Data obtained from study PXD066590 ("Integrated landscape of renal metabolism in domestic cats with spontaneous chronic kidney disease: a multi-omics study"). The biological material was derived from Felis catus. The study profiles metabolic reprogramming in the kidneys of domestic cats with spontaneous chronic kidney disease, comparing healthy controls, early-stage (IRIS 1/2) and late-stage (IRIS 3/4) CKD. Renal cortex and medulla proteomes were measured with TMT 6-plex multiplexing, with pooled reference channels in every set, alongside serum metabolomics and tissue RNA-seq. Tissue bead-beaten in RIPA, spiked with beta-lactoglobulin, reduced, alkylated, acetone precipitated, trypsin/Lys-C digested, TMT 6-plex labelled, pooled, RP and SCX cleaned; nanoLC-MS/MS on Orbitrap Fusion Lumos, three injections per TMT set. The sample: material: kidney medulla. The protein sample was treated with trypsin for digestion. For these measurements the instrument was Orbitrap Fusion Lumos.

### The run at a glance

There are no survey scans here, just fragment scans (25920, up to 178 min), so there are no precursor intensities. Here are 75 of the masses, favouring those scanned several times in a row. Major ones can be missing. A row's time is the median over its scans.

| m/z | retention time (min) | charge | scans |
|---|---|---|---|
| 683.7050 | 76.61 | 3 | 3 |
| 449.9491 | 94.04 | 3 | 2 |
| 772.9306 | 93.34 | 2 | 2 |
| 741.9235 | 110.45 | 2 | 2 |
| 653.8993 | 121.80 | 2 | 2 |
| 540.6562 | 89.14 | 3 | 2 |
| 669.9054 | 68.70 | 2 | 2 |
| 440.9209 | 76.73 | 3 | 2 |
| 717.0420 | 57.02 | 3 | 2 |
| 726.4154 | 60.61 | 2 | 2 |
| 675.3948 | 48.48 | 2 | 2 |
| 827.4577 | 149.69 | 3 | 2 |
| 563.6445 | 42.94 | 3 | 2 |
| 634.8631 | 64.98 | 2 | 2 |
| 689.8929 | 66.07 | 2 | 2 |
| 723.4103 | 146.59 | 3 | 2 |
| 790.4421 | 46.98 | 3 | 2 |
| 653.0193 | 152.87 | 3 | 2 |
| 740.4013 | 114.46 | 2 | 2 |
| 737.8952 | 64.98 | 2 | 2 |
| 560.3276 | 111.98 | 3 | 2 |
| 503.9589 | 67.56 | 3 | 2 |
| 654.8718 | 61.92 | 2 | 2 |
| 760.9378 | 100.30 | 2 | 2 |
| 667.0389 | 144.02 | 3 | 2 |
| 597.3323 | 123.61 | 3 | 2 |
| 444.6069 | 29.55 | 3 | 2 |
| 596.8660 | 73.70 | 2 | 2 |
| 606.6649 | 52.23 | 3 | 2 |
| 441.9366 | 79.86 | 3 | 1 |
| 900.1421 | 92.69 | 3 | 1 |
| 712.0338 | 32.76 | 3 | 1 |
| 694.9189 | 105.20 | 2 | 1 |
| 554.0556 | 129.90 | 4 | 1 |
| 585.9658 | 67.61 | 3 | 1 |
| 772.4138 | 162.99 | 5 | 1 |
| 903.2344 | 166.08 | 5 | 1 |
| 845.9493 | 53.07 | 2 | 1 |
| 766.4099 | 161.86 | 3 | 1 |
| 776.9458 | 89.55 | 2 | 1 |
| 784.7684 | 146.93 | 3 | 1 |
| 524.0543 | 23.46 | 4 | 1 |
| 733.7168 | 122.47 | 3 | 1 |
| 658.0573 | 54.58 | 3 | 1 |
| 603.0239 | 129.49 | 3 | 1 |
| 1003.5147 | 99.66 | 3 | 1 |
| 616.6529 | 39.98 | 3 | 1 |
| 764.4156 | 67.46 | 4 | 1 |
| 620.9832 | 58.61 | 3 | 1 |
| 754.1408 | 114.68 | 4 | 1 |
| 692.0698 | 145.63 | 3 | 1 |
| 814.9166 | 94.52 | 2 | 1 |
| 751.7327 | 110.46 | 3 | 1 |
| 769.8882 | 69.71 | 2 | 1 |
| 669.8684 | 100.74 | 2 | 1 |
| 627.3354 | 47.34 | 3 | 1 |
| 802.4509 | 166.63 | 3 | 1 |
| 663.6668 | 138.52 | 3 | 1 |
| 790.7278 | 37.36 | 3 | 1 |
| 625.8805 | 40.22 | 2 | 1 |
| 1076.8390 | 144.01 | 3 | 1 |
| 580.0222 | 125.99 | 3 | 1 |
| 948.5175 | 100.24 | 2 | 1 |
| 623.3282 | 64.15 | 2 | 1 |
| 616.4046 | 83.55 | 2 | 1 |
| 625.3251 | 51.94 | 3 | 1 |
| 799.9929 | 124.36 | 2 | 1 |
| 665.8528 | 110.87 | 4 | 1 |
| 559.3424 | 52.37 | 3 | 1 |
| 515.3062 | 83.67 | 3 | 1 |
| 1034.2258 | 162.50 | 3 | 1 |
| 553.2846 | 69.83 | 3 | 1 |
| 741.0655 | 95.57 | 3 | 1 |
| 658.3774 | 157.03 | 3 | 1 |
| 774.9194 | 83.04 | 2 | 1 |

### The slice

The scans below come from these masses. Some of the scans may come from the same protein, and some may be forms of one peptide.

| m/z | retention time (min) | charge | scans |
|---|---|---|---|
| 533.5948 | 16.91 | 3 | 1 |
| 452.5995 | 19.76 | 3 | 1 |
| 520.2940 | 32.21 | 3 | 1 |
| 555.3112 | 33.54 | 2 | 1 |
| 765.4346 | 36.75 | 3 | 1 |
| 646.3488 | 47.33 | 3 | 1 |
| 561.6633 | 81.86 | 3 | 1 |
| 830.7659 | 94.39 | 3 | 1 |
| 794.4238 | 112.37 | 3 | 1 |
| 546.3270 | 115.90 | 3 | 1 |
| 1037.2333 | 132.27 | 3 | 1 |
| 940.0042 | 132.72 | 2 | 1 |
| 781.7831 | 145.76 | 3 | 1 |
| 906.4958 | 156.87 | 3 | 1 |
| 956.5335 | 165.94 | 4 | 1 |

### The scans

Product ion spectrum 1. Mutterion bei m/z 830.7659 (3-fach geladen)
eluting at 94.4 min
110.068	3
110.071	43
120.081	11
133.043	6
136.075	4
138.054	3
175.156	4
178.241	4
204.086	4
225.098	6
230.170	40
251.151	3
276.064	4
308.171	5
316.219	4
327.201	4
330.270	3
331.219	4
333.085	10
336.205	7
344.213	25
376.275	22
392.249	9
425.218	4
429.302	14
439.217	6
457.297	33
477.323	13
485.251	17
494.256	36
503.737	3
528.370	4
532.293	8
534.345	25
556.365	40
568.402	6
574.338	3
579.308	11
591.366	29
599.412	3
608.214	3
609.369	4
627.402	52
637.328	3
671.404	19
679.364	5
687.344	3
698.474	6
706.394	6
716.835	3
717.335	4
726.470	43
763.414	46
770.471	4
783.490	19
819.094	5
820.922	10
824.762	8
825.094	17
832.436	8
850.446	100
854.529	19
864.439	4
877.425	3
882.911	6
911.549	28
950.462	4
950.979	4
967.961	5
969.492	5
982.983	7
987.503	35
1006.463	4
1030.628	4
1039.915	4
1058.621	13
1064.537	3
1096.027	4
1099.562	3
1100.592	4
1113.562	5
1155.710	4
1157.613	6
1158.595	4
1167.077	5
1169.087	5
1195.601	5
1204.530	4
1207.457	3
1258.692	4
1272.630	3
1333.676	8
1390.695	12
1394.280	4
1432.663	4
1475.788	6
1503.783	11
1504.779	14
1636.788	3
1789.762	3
Interpreted peaks:
mz,ion
376.28,y1
477.32,y2
591.37,y3
706.39,y4
763.41,y5
850.45,y6
987.50,y7
494.26,y7++
1100.59,y8
1157.61,y9
579.31,y9++
1272.63,y10
1432.66,y11
716.84,y11++
882.91,y15++
967.96,y17++
344.21,b1
457.30,b2
556.37,b3
627.40,b4
726.47,b5
783.49,b6
854.53,b7
911.55,b8
1058.62,b9
1333.68,b11
1390.70,b12
1503.78,b13
820.92,b14++
864.44,b15++
950.46,b17++
574.34,y3-NH3
832.44,y6-H2O
969.49,y7-H2O
485.25,y7-H2O++
316.22,a1
429.30,a2
528.37,a3
698.47,a5
1030.63,a9
1475.79,a13
824.76,parent-H2O+++
825.09,parent-NH3+++
225.10,int(HS)
251.15,int(LH)
276.06,int(C(cam)D)
308.17,int(GLH)
327.20,int(VAVG)
333.09,int(C(cam)DG)
110.07,imm. H
120.08,imm. F
133.04,imm. C(cam)
230.17,tag ion
717.34,y11++ 13C
1504.78,b13 13C
Best hit: (tmt)-NIVAVGAGFC(cam)DGLHSGDNTK(tmt) (confidence 99%)

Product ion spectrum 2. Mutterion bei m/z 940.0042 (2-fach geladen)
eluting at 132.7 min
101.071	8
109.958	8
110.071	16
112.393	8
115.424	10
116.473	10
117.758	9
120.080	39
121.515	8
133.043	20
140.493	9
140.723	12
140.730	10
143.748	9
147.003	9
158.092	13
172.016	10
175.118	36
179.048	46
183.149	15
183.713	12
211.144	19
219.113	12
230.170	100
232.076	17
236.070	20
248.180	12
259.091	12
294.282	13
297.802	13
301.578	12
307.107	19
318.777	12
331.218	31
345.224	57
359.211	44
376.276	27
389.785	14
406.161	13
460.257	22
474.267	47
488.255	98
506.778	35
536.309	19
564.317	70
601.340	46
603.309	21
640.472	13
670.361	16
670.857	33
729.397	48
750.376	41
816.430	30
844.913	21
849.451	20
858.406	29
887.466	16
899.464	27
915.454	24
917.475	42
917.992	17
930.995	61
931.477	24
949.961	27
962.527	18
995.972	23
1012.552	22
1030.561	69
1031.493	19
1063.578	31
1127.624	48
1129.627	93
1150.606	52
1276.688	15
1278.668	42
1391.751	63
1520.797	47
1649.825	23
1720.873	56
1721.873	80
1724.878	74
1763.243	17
Interpreted peaks:
mz,ion
175.12,y1
345.22,y3
474.27,y4
603.31,y5
750.38,y6
849.45,y7
962.53,y8
1063.58,y9
1150.61,y10
1278.67,y11
1391.75,y12
1520.80,y13
359.21,b1
488.26,b2
601.34,b3
729.40,b4
816.43,b5
917.48,b6
1030.56,b7
1129.63,b8
1276.69,b9
158.09,y1-NH3
899.46,b6-H2O
1012.55,b7-H2O
331.22,a1
460.26,a2
931.00,parent-H2O++
259.09,int(EE)
406.16,int(FEE)
101.07,imm. Q
120.08,imm. F
230.17,tag ion
Best hit: (tmt)-EELQSTLVFEEIGR (confidence 99%)

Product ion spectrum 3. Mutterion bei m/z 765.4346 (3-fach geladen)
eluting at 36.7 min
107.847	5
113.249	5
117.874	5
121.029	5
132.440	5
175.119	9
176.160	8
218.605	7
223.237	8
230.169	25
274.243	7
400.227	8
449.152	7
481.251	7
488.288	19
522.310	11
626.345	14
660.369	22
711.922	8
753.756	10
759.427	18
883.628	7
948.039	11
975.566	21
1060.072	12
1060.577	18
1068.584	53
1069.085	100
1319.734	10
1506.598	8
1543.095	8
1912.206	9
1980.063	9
Interpreted peaks:
mz,ion
175.12,y1
400.23,y3
522.31,y7++
1319.73,y9
660.37,y9++
975.57,b4
488.29,b4++
626.35,b6++
948.04,b10++
1060.58,b12++
759.43,parent-H2O+++
230.17,tag ion
Best hit: (tmt)-K(tmt)IC(cam)DFENATK(tmt)PQR (confidence 90%)

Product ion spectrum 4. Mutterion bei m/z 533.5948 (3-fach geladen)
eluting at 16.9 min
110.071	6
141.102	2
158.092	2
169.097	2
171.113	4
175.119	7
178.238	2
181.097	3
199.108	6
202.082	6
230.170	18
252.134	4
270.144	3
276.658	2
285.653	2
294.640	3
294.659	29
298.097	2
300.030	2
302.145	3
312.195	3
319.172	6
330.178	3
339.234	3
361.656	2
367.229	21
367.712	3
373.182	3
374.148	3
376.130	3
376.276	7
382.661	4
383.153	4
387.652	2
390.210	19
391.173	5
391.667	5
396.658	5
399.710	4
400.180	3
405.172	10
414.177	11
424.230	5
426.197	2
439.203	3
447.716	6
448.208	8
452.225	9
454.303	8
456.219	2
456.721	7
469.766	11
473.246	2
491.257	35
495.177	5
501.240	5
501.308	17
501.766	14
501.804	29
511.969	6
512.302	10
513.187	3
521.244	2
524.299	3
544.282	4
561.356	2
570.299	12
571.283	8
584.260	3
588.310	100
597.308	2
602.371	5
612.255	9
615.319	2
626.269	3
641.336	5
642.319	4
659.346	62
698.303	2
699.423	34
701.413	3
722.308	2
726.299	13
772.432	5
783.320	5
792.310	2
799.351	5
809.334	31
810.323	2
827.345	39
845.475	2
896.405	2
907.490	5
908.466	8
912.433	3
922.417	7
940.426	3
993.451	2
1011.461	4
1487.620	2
Interpreted peaks:
mz,ion
175.12,y1
319.17,y3
390.21,y4
491.26,y5
588.31,y6
294.66,y6++
659.35,y7
330.18,y7++
772.43,y8
202.08,b2
452.23,b4
612.26,b5
726.30,b6
827.35,b7
414.18,b7++
940.43,b8
1011.46,b9
158.09,y1-NH3
302.15,y3-NH3
373.18,y4-NH3
473.25,y5-H2O
570.30,y6-H2O
571.28,y6-NH3
285.65,y6-H2O++
641.34,y7-H2O
642.32,y7-NH3
809.33,b7-H2O
810.32,b7-NH3
405.17,b7-H2O++
922.42,b8-H2O
993.45,b9-H2O
424.23,a4
584.26,a5
698.30,a6
799.35,a7
912.43,a8
141.10,int(AP-CO)
169.10,int(AP)
171.11,int(PT-CO)
181.10,int(PT-H2O)
199.11,int(PT)
252.13,int(APT-H2O)
270.14,int(APT)
298.10,int(HC(cam))
376.13,int(C(cam)NT)
513.19,int(HC(cam)NT)
110.07,imm. H
Best hit: SNIHC(cam)NTIAPTAGSR (confidence 99%)

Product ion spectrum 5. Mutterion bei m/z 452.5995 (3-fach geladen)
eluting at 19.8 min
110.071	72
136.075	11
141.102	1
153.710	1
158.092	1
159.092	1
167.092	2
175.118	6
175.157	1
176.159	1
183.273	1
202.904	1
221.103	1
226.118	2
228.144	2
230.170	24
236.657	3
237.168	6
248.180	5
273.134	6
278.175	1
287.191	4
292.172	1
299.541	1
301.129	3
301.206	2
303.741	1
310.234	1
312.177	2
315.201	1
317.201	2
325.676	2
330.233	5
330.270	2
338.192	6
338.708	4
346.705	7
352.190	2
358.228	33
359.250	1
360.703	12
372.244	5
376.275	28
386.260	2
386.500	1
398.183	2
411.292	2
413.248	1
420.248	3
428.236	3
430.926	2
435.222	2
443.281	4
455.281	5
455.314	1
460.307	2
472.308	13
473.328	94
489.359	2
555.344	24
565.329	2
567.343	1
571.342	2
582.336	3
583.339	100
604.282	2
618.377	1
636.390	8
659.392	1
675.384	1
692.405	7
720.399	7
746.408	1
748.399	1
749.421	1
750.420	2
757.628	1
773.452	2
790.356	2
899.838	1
Interpreted peaks:
mz,ion
376.28,y1
473.33,y2
237.17,y2++
636.39,y3
773.45,y4
287.19,b1
358.23,b2
455.28,b3
583.34,b4
720.40,b5
360.70,b5++
359.25,y1-NH3
455.31,y2-H2O
618.38,y3-H2O
565.33,b4-H2O
352.19,b5-NH3++
330.23,a2
555.34,a4
692.41,a5
226.12,int(PQ)
273.13,int(HY-CO)
301.13,int(HY)
398.18,int(HYP)
110.07,imm. H
136.08,imm. Y
230.17,tag ion
Best hit: (tmt)-GAPQHYPK(tmt) (confidence 99%)

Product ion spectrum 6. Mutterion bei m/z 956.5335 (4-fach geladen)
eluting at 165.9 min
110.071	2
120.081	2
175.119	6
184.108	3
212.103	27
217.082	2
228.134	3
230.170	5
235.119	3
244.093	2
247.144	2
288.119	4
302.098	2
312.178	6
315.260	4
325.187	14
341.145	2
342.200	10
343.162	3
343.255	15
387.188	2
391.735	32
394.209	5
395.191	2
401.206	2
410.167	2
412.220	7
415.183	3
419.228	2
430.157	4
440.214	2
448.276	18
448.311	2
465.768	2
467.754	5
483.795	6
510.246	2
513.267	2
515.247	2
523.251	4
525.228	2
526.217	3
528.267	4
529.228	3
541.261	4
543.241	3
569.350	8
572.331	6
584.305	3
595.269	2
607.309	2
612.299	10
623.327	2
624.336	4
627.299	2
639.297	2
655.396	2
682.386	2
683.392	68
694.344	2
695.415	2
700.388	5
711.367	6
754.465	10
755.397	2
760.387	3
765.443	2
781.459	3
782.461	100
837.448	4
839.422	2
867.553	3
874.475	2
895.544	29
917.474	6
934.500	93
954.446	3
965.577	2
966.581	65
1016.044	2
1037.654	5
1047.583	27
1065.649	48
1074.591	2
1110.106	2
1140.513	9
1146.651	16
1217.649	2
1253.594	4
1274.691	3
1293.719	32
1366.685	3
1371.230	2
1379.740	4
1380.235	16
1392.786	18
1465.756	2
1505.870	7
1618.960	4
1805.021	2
Interpreted peaks:
mz,ion
175.12,y1
312.18,y2
572.33,y4
700.39,y5
837.45,y6
419.23,y6++
934.50,y7
467.75,y7++
1047.58,y8
1146.65,y9
1293.72,y10
1392.79,y11
1505.87,y12
1618.96,y13
1805.02,y15
1217.65,y21++
1379.74,y24++
343.26,b1
569.35,b3
683.39,b4
782.46,b5
895.54,b6
966.58,b7
1065.65,b8
917.47,y7-NH3
1016.04,y17-NH3++
1371.23,y24-NH3++
315.26,a1
655.40,a4
754.47,a5
867.55,a6
1037.65,a8
184.11,int(PN-CO)
212.10,int(PN)
217.08,int(SE)
228.13,int(NL)
235.12,int(PH)
244.09,int(EN)
247.14,int(VF)
288.12,int(SEA)
302.10,int(DAD)
325.19,int(PNL)
341.15,int(PEN)
342.20,int(DLL)
343.16,int(ENV)
387.19,int(SEAV)
401.21,int(LSEA)
412.22,int(PNLS)
415.18,int(DADL)
430.16,int(QDAD)
440.21,int(PENV)
510.25,int(PHQF)
541.26,int(PNLSE)
612.30,int(PNLSEA)
623.33,int(PHQFI)
624.34,int(PENVIA)
760.39,int(PHQFIH)
110.07,imm. H
120.08,imm. F
230.17,tag ion
Best hit: (tmt)-LPENVIAVPNLSEAVQDADLLVFVIPHQFIHR (confidence 99%)

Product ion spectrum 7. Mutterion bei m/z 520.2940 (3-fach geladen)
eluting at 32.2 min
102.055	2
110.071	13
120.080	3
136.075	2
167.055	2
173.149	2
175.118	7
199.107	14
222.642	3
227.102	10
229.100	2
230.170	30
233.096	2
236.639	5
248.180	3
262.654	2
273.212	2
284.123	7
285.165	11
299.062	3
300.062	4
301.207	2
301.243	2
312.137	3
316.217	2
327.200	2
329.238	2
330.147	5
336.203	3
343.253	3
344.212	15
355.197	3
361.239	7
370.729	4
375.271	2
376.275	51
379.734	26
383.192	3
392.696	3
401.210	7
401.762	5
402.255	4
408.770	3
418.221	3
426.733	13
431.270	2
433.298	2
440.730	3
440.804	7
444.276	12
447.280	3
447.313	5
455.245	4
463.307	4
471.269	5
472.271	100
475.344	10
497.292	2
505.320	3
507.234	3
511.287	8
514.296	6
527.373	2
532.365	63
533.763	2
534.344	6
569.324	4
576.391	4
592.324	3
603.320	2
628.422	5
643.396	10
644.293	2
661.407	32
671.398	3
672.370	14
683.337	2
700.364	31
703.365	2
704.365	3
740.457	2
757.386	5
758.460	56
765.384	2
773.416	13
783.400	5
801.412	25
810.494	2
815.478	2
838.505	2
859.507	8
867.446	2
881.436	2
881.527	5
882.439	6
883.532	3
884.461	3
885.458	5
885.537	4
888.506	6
Interpreted peaks:
mz,ion
376.28,y1
475.34,y2
532.37,y3
661.41,y4
758.46,y5
379.73,y5++
859.51,y6
344.21,b1
472.27,b2
569.32,b3
700.36,b4
801.41,b5
643.40,y4-H2O
740.46,y5-H2O
370.73,y5-H2O++
455.25,b2-NH3
683.34,b4-NH3
783.40,b5-H2O
881.44,b6-NH3
316.22,a1
444.28,a2
672.37,a4
773.42,a5
199.11,int(TP)
227.10,int(PE)
229.10,int(PM)
233.10,int(MT)
284.12,int(PEG)
312.14,int(PMT-H2O)
330.15,int(PMT)
383.19,int(PEGV)
102.06,imm. E
230.17,tag ion
Best hit: (tmt)-NQPMTPEGVK(tmt) (confidence 99%)

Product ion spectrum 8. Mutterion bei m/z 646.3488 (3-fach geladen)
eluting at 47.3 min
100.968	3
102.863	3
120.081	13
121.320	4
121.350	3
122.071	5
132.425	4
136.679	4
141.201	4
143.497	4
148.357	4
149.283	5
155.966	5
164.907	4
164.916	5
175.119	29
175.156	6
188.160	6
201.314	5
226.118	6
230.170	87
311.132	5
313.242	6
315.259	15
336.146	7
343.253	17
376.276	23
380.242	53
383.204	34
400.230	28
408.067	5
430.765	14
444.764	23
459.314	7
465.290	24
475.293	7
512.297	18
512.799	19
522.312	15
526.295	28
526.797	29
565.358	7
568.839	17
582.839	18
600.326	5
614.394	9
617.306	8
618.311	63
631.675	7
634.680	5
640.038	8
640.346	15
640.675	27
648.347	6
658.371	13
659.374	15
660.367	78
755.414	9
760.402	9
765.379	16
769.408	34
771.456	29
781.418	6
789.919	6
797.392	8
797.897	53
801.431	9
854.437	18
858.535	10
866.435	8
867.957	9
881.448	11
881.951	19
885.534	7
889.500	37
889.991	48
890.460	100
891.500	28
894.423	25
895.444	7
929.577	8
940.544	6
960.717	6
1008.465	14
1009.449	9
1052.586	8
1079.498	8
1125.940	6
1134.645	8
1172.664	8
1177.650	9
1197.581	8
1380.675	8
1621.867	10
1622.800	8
Relative to scan 3, this peptide measures about 357.26 Da lighter. The peaks in common include that scan's y1, y3, y7++ and y9++. Shifted by that mass, divided by the ion's charge: that scan's b4 to 618.31 (b3 here), b10++ to 769.41 (b9++ here).
Interpreted peaks:
mz,ion
175.12,y1
400.23,y3
858.54,y5
929.58,y6
465.29,y6++
522.31,y7++
1172.66,y8
660.37,y9++
797.90,y11++
343.25,b1
618.31,b3
765.38,b4
894.42,b5
1008.47,b6
1079.50,b7
769.41,b9++
383.20,y3-NH3
760.40,b9-H2O++
315.26,a1
475.29,a2
640.35,parent-H2O+++
640.68,parent-NH3+++
120.08,imm. F
230.17,tag ion
Best hit: (tmt)-IC(cam)DFENATK(tmt)PQR (confidence 99%)

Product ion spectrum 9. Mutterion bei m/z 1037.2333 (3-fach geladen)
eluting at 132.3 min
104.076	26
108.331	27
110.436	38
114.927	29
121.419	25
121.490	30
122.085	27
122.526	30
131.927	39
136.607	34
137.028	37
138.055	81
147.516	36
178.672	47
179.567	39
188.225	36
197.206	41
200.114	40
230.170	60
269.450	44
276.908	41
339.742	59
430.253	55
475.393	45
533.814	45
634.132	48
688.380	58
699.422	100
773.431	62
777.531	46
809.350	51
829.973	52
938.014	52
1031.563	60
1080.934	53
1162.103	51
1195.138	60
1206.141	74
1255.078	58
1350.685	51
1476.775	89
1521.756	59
Interpreted peaks:
mz,ion
1350.69,y12
1206.14,y22++
430.25,b2
699.42,b5
533.81,b8++
688.38,b11++
773.43,b13++
829.97,b14++
938.01,b16++
1195.14,b21++
1031.56,parent-NH3+++
230.17,tag ion
Best hit: (tmt)-EAVAVPNRPPDAVLTDVTSLNQAALYR (confidence 90%)

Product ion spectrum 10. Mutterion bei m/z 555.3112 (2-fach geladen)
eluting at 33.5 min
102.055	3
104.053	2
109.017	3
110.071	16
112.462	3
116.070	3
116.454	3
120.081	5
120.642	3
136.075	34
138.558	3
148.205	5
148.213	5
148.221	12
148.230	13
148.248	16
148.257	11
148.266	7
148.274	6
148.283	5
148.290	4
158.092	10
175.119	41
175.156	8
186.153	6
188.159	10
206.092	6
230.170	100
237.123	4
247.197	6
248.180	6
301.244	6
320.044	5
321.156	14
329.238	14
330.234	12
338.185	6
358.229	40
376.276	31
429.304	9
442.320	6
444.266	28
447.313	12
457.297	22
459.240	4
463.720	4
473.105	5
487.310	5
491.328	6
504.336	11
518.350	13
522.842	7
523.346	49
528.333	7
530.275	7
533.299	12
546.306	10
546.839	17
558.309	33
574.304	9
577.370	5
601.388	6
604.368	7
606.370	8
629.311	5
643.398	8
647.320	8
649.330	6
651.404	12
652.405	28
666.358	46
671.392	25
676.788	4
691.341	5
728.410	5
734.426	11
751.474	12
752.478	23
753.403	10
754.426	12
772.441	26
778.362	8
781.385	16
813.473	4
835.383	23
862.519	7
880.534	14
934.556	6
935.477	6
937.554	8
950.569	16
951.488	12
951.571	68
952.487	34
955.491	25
Interpreted peaks:
mz,ion
175.12,y1
338.19,y2
666.36,y5
781.39,y6
329.24,b1
444.27,b2
558.31,b3
671.39,b4
772.44,b5
158.09,y1-NH3
321.16,y2-NH3
649.33,y5-NH3
754.43,b5-H2O
301.24,a1
643.40,a4
546.31,parent-H2O++
136.08,imm. Y
230.17,tag ion
Best hit: (tmt)-VDNLTYR (confidence 99%)

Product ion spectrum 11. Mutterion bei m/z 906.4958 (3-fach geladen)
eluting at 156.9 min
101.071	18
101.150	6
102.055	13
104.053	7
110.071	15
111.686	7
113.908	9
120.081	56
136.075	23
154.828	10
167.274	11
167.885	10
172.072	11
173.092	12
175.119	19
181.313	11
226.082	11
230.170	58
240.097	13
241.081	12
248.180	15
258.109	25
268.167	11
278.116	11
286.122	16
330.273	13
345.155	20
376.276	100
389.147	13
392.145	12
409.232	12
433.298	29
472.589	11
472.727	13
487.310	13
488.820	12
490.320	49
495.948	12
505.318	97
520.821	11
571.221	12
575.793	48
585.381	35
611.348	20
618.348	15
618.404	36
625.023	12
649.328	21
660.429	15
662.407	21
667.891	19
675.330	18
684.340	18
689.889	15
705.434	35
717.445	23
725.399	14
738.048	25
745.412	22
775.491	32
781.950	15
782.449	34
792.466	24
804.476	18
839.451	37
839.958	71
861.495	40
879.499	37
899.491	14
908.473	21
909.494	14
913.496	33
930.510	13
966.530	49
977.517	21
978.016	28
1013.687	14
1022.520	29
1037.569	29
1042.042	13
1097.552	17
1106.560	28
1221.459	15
Interpreted peaks:
mz,ion
376.28,y1
433.30,y2
490.32,y3
660.43,y5
717.45,y6
804.48,y7
861.50,y8
585.38,b3
745.41,b4
908.47,b5
1022.52,b6
101.07,imm. Q
102.06,imm. E
120.08,imm. F
136.08,imm. Y
230.17,tag ion
Best hit: (tmt)-ELIC(cam)YNQFSLFLVGSGGIGGK(tmt) (confidence 99%)

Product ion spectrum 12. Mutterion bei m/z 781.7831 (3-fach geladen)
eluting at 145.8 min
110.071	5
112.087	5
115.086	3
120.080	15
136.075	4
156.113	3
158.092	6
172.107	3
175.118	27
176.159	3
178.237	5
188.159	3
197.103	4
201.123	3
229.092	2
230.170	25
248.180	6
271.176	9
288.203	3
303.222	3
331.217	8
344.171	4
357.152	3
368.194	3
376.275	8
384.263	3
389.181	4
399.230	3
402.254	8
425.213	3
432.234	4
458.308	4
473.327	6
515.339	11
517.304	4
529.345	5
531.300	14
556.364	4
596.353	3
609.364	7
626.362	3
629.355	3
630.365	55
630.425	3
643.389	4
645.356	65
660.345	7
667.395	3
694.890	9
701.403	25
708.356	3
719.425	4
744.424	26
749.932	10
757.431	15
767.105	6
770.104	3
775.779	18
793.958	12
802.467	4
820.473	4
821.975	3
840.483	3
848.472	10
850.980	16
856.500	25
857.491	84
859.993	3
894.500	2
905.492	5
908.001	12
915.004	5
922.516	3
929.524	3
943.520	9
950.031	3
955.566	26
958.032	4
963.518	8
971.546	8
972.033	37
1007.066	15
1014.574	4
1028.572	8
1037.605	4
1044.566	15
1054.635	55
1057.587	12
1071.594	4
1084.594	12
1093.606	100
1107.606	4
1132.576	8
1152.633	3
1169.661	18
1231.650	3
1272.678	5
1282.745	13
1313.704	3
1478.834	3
Interpreted peaks:
mz,ion
175.12,y1
288.20,y2
458.31,y4
529.35,y5
643.39,y6
757.43,y7
856.50,y8
955.57,y9
1054.64,y10
1169.66,y11
1282.75,y12
821.98,y15++
857.49,y16++
915.00,y17++
971.55,y18++
1007.07,y19++
331.22,b1
402.25,b2
515.34,b3
630.37,b4
701.40,b5
848.47,b6
905.49,b7
531.30,b8++
645.36,b10++
694.89,b11++
744.42,b12++
793.96,b13++
850.98,b14++
908.00,b15++
943.52,b16++
972.03,b17++
1028.57,b18++
158.09,y1-NH3
271.18,y2-NH3
384.26,y3-NH3
626.36,y6-NH3
1037.61,y10-NH3
1152.63,y11-NH3
1478.83,y14-NH3
1044.57,b8-NH3
1272.68,b10-NH3
963.52,b17-NH3++
303.22,a1
820.47,a6
775.78,parent-H2O+++
229.09,int(NN)
357.15,int(NNAG)
432.23,int(AFGR)
112.09,imm. R-NH3
120.08,imm. F
230.17,tag ion
Best hit: (tmt)-TALDAFGRIDVVVNNAGILR (confidence 99%)

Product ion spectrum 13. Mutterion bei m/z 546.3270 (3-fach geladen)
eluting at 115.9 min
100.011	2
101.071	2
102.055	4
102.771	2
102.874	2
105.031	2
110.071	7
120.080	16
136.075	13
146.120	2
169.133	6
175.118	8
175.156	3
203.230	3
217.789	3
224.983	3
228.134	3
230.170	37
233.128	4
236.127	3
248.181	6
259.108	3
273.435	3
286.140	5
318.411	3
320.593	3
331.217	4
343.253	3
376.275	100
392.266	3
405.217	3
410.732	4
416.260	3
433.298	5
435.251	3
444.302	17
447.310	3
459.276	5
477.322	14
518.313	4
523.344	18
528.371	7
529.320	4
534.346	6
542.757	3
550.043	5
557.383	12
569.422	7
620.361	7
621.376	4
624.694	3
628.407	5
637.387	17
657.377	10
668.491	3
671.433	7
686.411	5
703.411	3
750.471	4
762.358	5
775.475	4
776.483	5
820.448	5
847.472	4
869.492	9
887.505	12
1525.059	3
Interpreted peaks:
mz,ion
376.28,y1
523.34,y2
637.39,y3
750.47,y4
331.22,b1
444.30,b2
557.38,b3
671.43,b4
887.51,b6
620.36,y3-NH3
869.49,b6-H2O
228.13,int(IN)
102.06,imm. E
120.08,imm. F
230.17,tag ion
Best hit: (tmt)-TIINESLNFK(tmt) (confidence 99%)

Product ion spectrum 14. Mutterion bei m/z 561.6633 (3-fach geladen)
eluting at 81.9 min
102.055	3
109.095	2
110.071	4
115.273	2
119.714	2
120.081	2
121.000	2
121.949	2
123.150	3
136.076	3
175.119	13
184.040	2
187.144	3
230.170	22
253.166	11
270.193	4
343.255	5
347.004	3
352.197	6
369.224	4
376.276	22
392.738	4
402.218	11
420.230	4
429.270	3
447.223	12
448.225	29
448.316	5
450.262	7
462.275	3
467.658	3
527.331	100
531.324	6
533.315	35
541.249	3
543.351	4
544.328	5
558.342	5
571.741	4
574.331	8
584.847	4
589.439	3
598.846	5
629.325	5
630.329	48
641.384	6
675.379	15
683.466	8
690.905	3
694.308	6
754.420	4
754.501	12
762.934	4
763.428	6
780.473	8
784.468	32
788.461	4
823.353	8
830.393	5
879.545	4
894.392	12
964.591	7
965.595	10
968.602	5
Interpreted peaks:
mz,ion
175.12,y1
574.33,y5
784.47,y7
392.74,y7++
527.33,y9++
584.85,y10++
641.38,y11++
402.22,b2
630.33,b4
450.26,b6++
598.85,b9++
690.91,b11++
462.28,y8-NH3++
270.19,int(LR)
230.17,tag ion
Best hit: (tmt)-GDIDLRPISLAQR (confidence 99%)

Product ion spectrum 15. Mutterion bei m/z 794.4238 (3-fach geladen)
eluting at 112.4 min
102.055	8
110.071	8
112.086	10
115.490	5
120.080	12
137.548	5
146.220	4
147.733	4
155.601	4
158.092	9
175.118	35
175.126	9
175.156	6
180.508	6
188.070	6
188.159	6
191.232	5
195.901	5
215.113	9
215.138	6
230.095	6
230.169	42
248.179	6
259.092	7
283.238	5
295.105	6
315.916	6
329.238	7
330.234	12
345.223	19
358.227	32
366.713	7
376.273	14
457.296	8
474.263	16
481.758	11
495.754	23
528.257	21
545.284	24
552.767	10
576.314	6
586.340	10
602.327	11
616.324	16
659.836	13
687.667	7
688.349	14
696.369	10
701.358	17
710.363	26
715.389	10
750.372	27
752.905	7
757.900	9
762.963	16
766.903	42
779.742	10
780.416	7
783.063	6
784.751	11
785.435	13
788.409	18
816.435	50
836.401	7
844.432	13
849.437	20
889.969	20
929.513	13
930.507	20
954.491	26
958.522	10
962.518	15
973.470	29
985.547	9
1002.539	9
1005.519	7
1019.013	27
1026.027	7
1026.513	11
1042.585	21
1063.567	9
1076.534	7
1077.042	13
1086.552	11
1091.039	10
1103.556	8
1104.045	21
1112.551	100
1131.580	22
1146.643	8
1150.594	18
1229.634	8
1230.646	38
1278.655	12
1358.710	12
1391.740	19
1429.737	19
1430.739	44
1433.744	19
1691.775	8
Relative to scan 2, the neutral mass is about 502.26 Da heavier. Recurring here: scan 2's y4, y6, y7, y8, y9, y10, y11 and y12.
Interpreted peaks:
mz,ion
175.12,y1
345.22,y3
474.26,y4
750.37,y6
849.44,y7
962.52,y8
481.76,y8++
1063.57,y9
1150.59,y10
1278.66,y11
1391.74,y12
696.37,y12++
1026.03,y18++
576.31,b4
366.71,b5++
495.75,b7++
616.32,b9++
659.84,b10++
710.36,b11++
766.90,b12++
816.44,b13++
889.97,b14++
954.49,b15++
1019.01,b16++
158.09,y1-NH3
215.11,y2-NH3
715.39,b5-NH3
844.43,b6-NH3
973.47,b7-NH3
1086.55,b8-NH3
701.36,b11-H2O++
757.90,b12-H2O++
788.41,parent-H2O+++
215.14,int(TL)
259.09,int(EE)
102.06,imm. E
112.09,imm. R-NH3
120.08,imm. F
230.17,tag ion
Best hit: (tmt)-TSSAREELQSTLVFEEIGR (confidence 99%)

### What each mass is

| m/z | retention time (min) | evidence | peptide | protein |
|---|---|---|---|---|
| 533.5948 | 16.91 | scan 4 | SNIHC(cam)NTIAPTAGSR | HSD17B4 |
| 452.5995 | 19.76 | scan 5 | (tmt)-GAPQHYPK(tmt) | EIF4G2 |
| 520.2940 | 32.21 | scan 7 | (tmt)-NQPMTPEGVK(tmt) | HSD17B4 |
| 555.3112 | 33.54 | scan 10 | (tmt)-VDNLTYR | SRSF2 |
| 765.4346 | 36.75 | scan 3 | (tmt)-K(tmt)IC(cam)DFENATK(tmt)PQR | HSD17B4 |
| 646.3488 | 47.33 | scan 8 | (tmt)-IC(cam)DFENATK(tmt)PQR | HSD17B4 |
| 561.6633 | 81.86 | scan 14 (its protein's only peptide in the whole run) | (tmt)-GDIDLRPISLAQR | TNKS1BP1 (rests on one peptide) |
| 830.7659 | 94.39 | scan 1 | (tmt)-NIVAVGAGFC(cam)DGLHSGDNTK(tmt) | GPD1L |
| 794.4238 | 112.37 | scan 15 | (tmt)-TSSAREELQSTLVFEEIGR | HSD17B4 |
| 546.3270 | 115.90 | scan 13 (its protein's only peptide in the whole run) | (tmt)-TIINESLNFK(tmt) | LRRK2 (rests on one peptide) |
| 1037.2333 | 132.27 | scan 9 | (tmt)-EAVAVPNRPPDAVLTDVTSLNQAALYR | HSD17B4 |
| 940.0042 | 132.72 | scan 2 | (tmt)-EELQSTLVFEEIGR | HSD17B4 |
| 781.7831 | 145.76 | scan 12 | (tmt)-TALDAFGRIDVVVNNAGILR | HSD17B4 |
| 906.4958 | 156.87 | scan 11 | (tmt)-ELIC(cam)YNQFSLFLVGSGGIGGK(tmt) | HSD17B4 |
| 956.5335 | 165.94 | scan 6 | (tmt)-LPENVIAVPNLSEAVQDADLLVFVIPHQFIHR | GPD1L |

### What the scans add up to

- Scans 1 and 6: 2 peptides of Glycerol-3-phosphate dehydrogenase [NAD(+)] (GPD1L, A0ABI7WYZ4). These scans cover residues 71-102 and 207-226 of its 351 residues.
- Scans 2, 3, 4, 7, 8, 9, 11, 12 and 15: 9 peptides of Ketoreductase domain-containing protein (HSD17B4, A0ABI7YJ45). These scans cover residues 85-104, 185-199, 261-270, 275-287, 428-448, 456-482 and 591-609 of its 712 residues.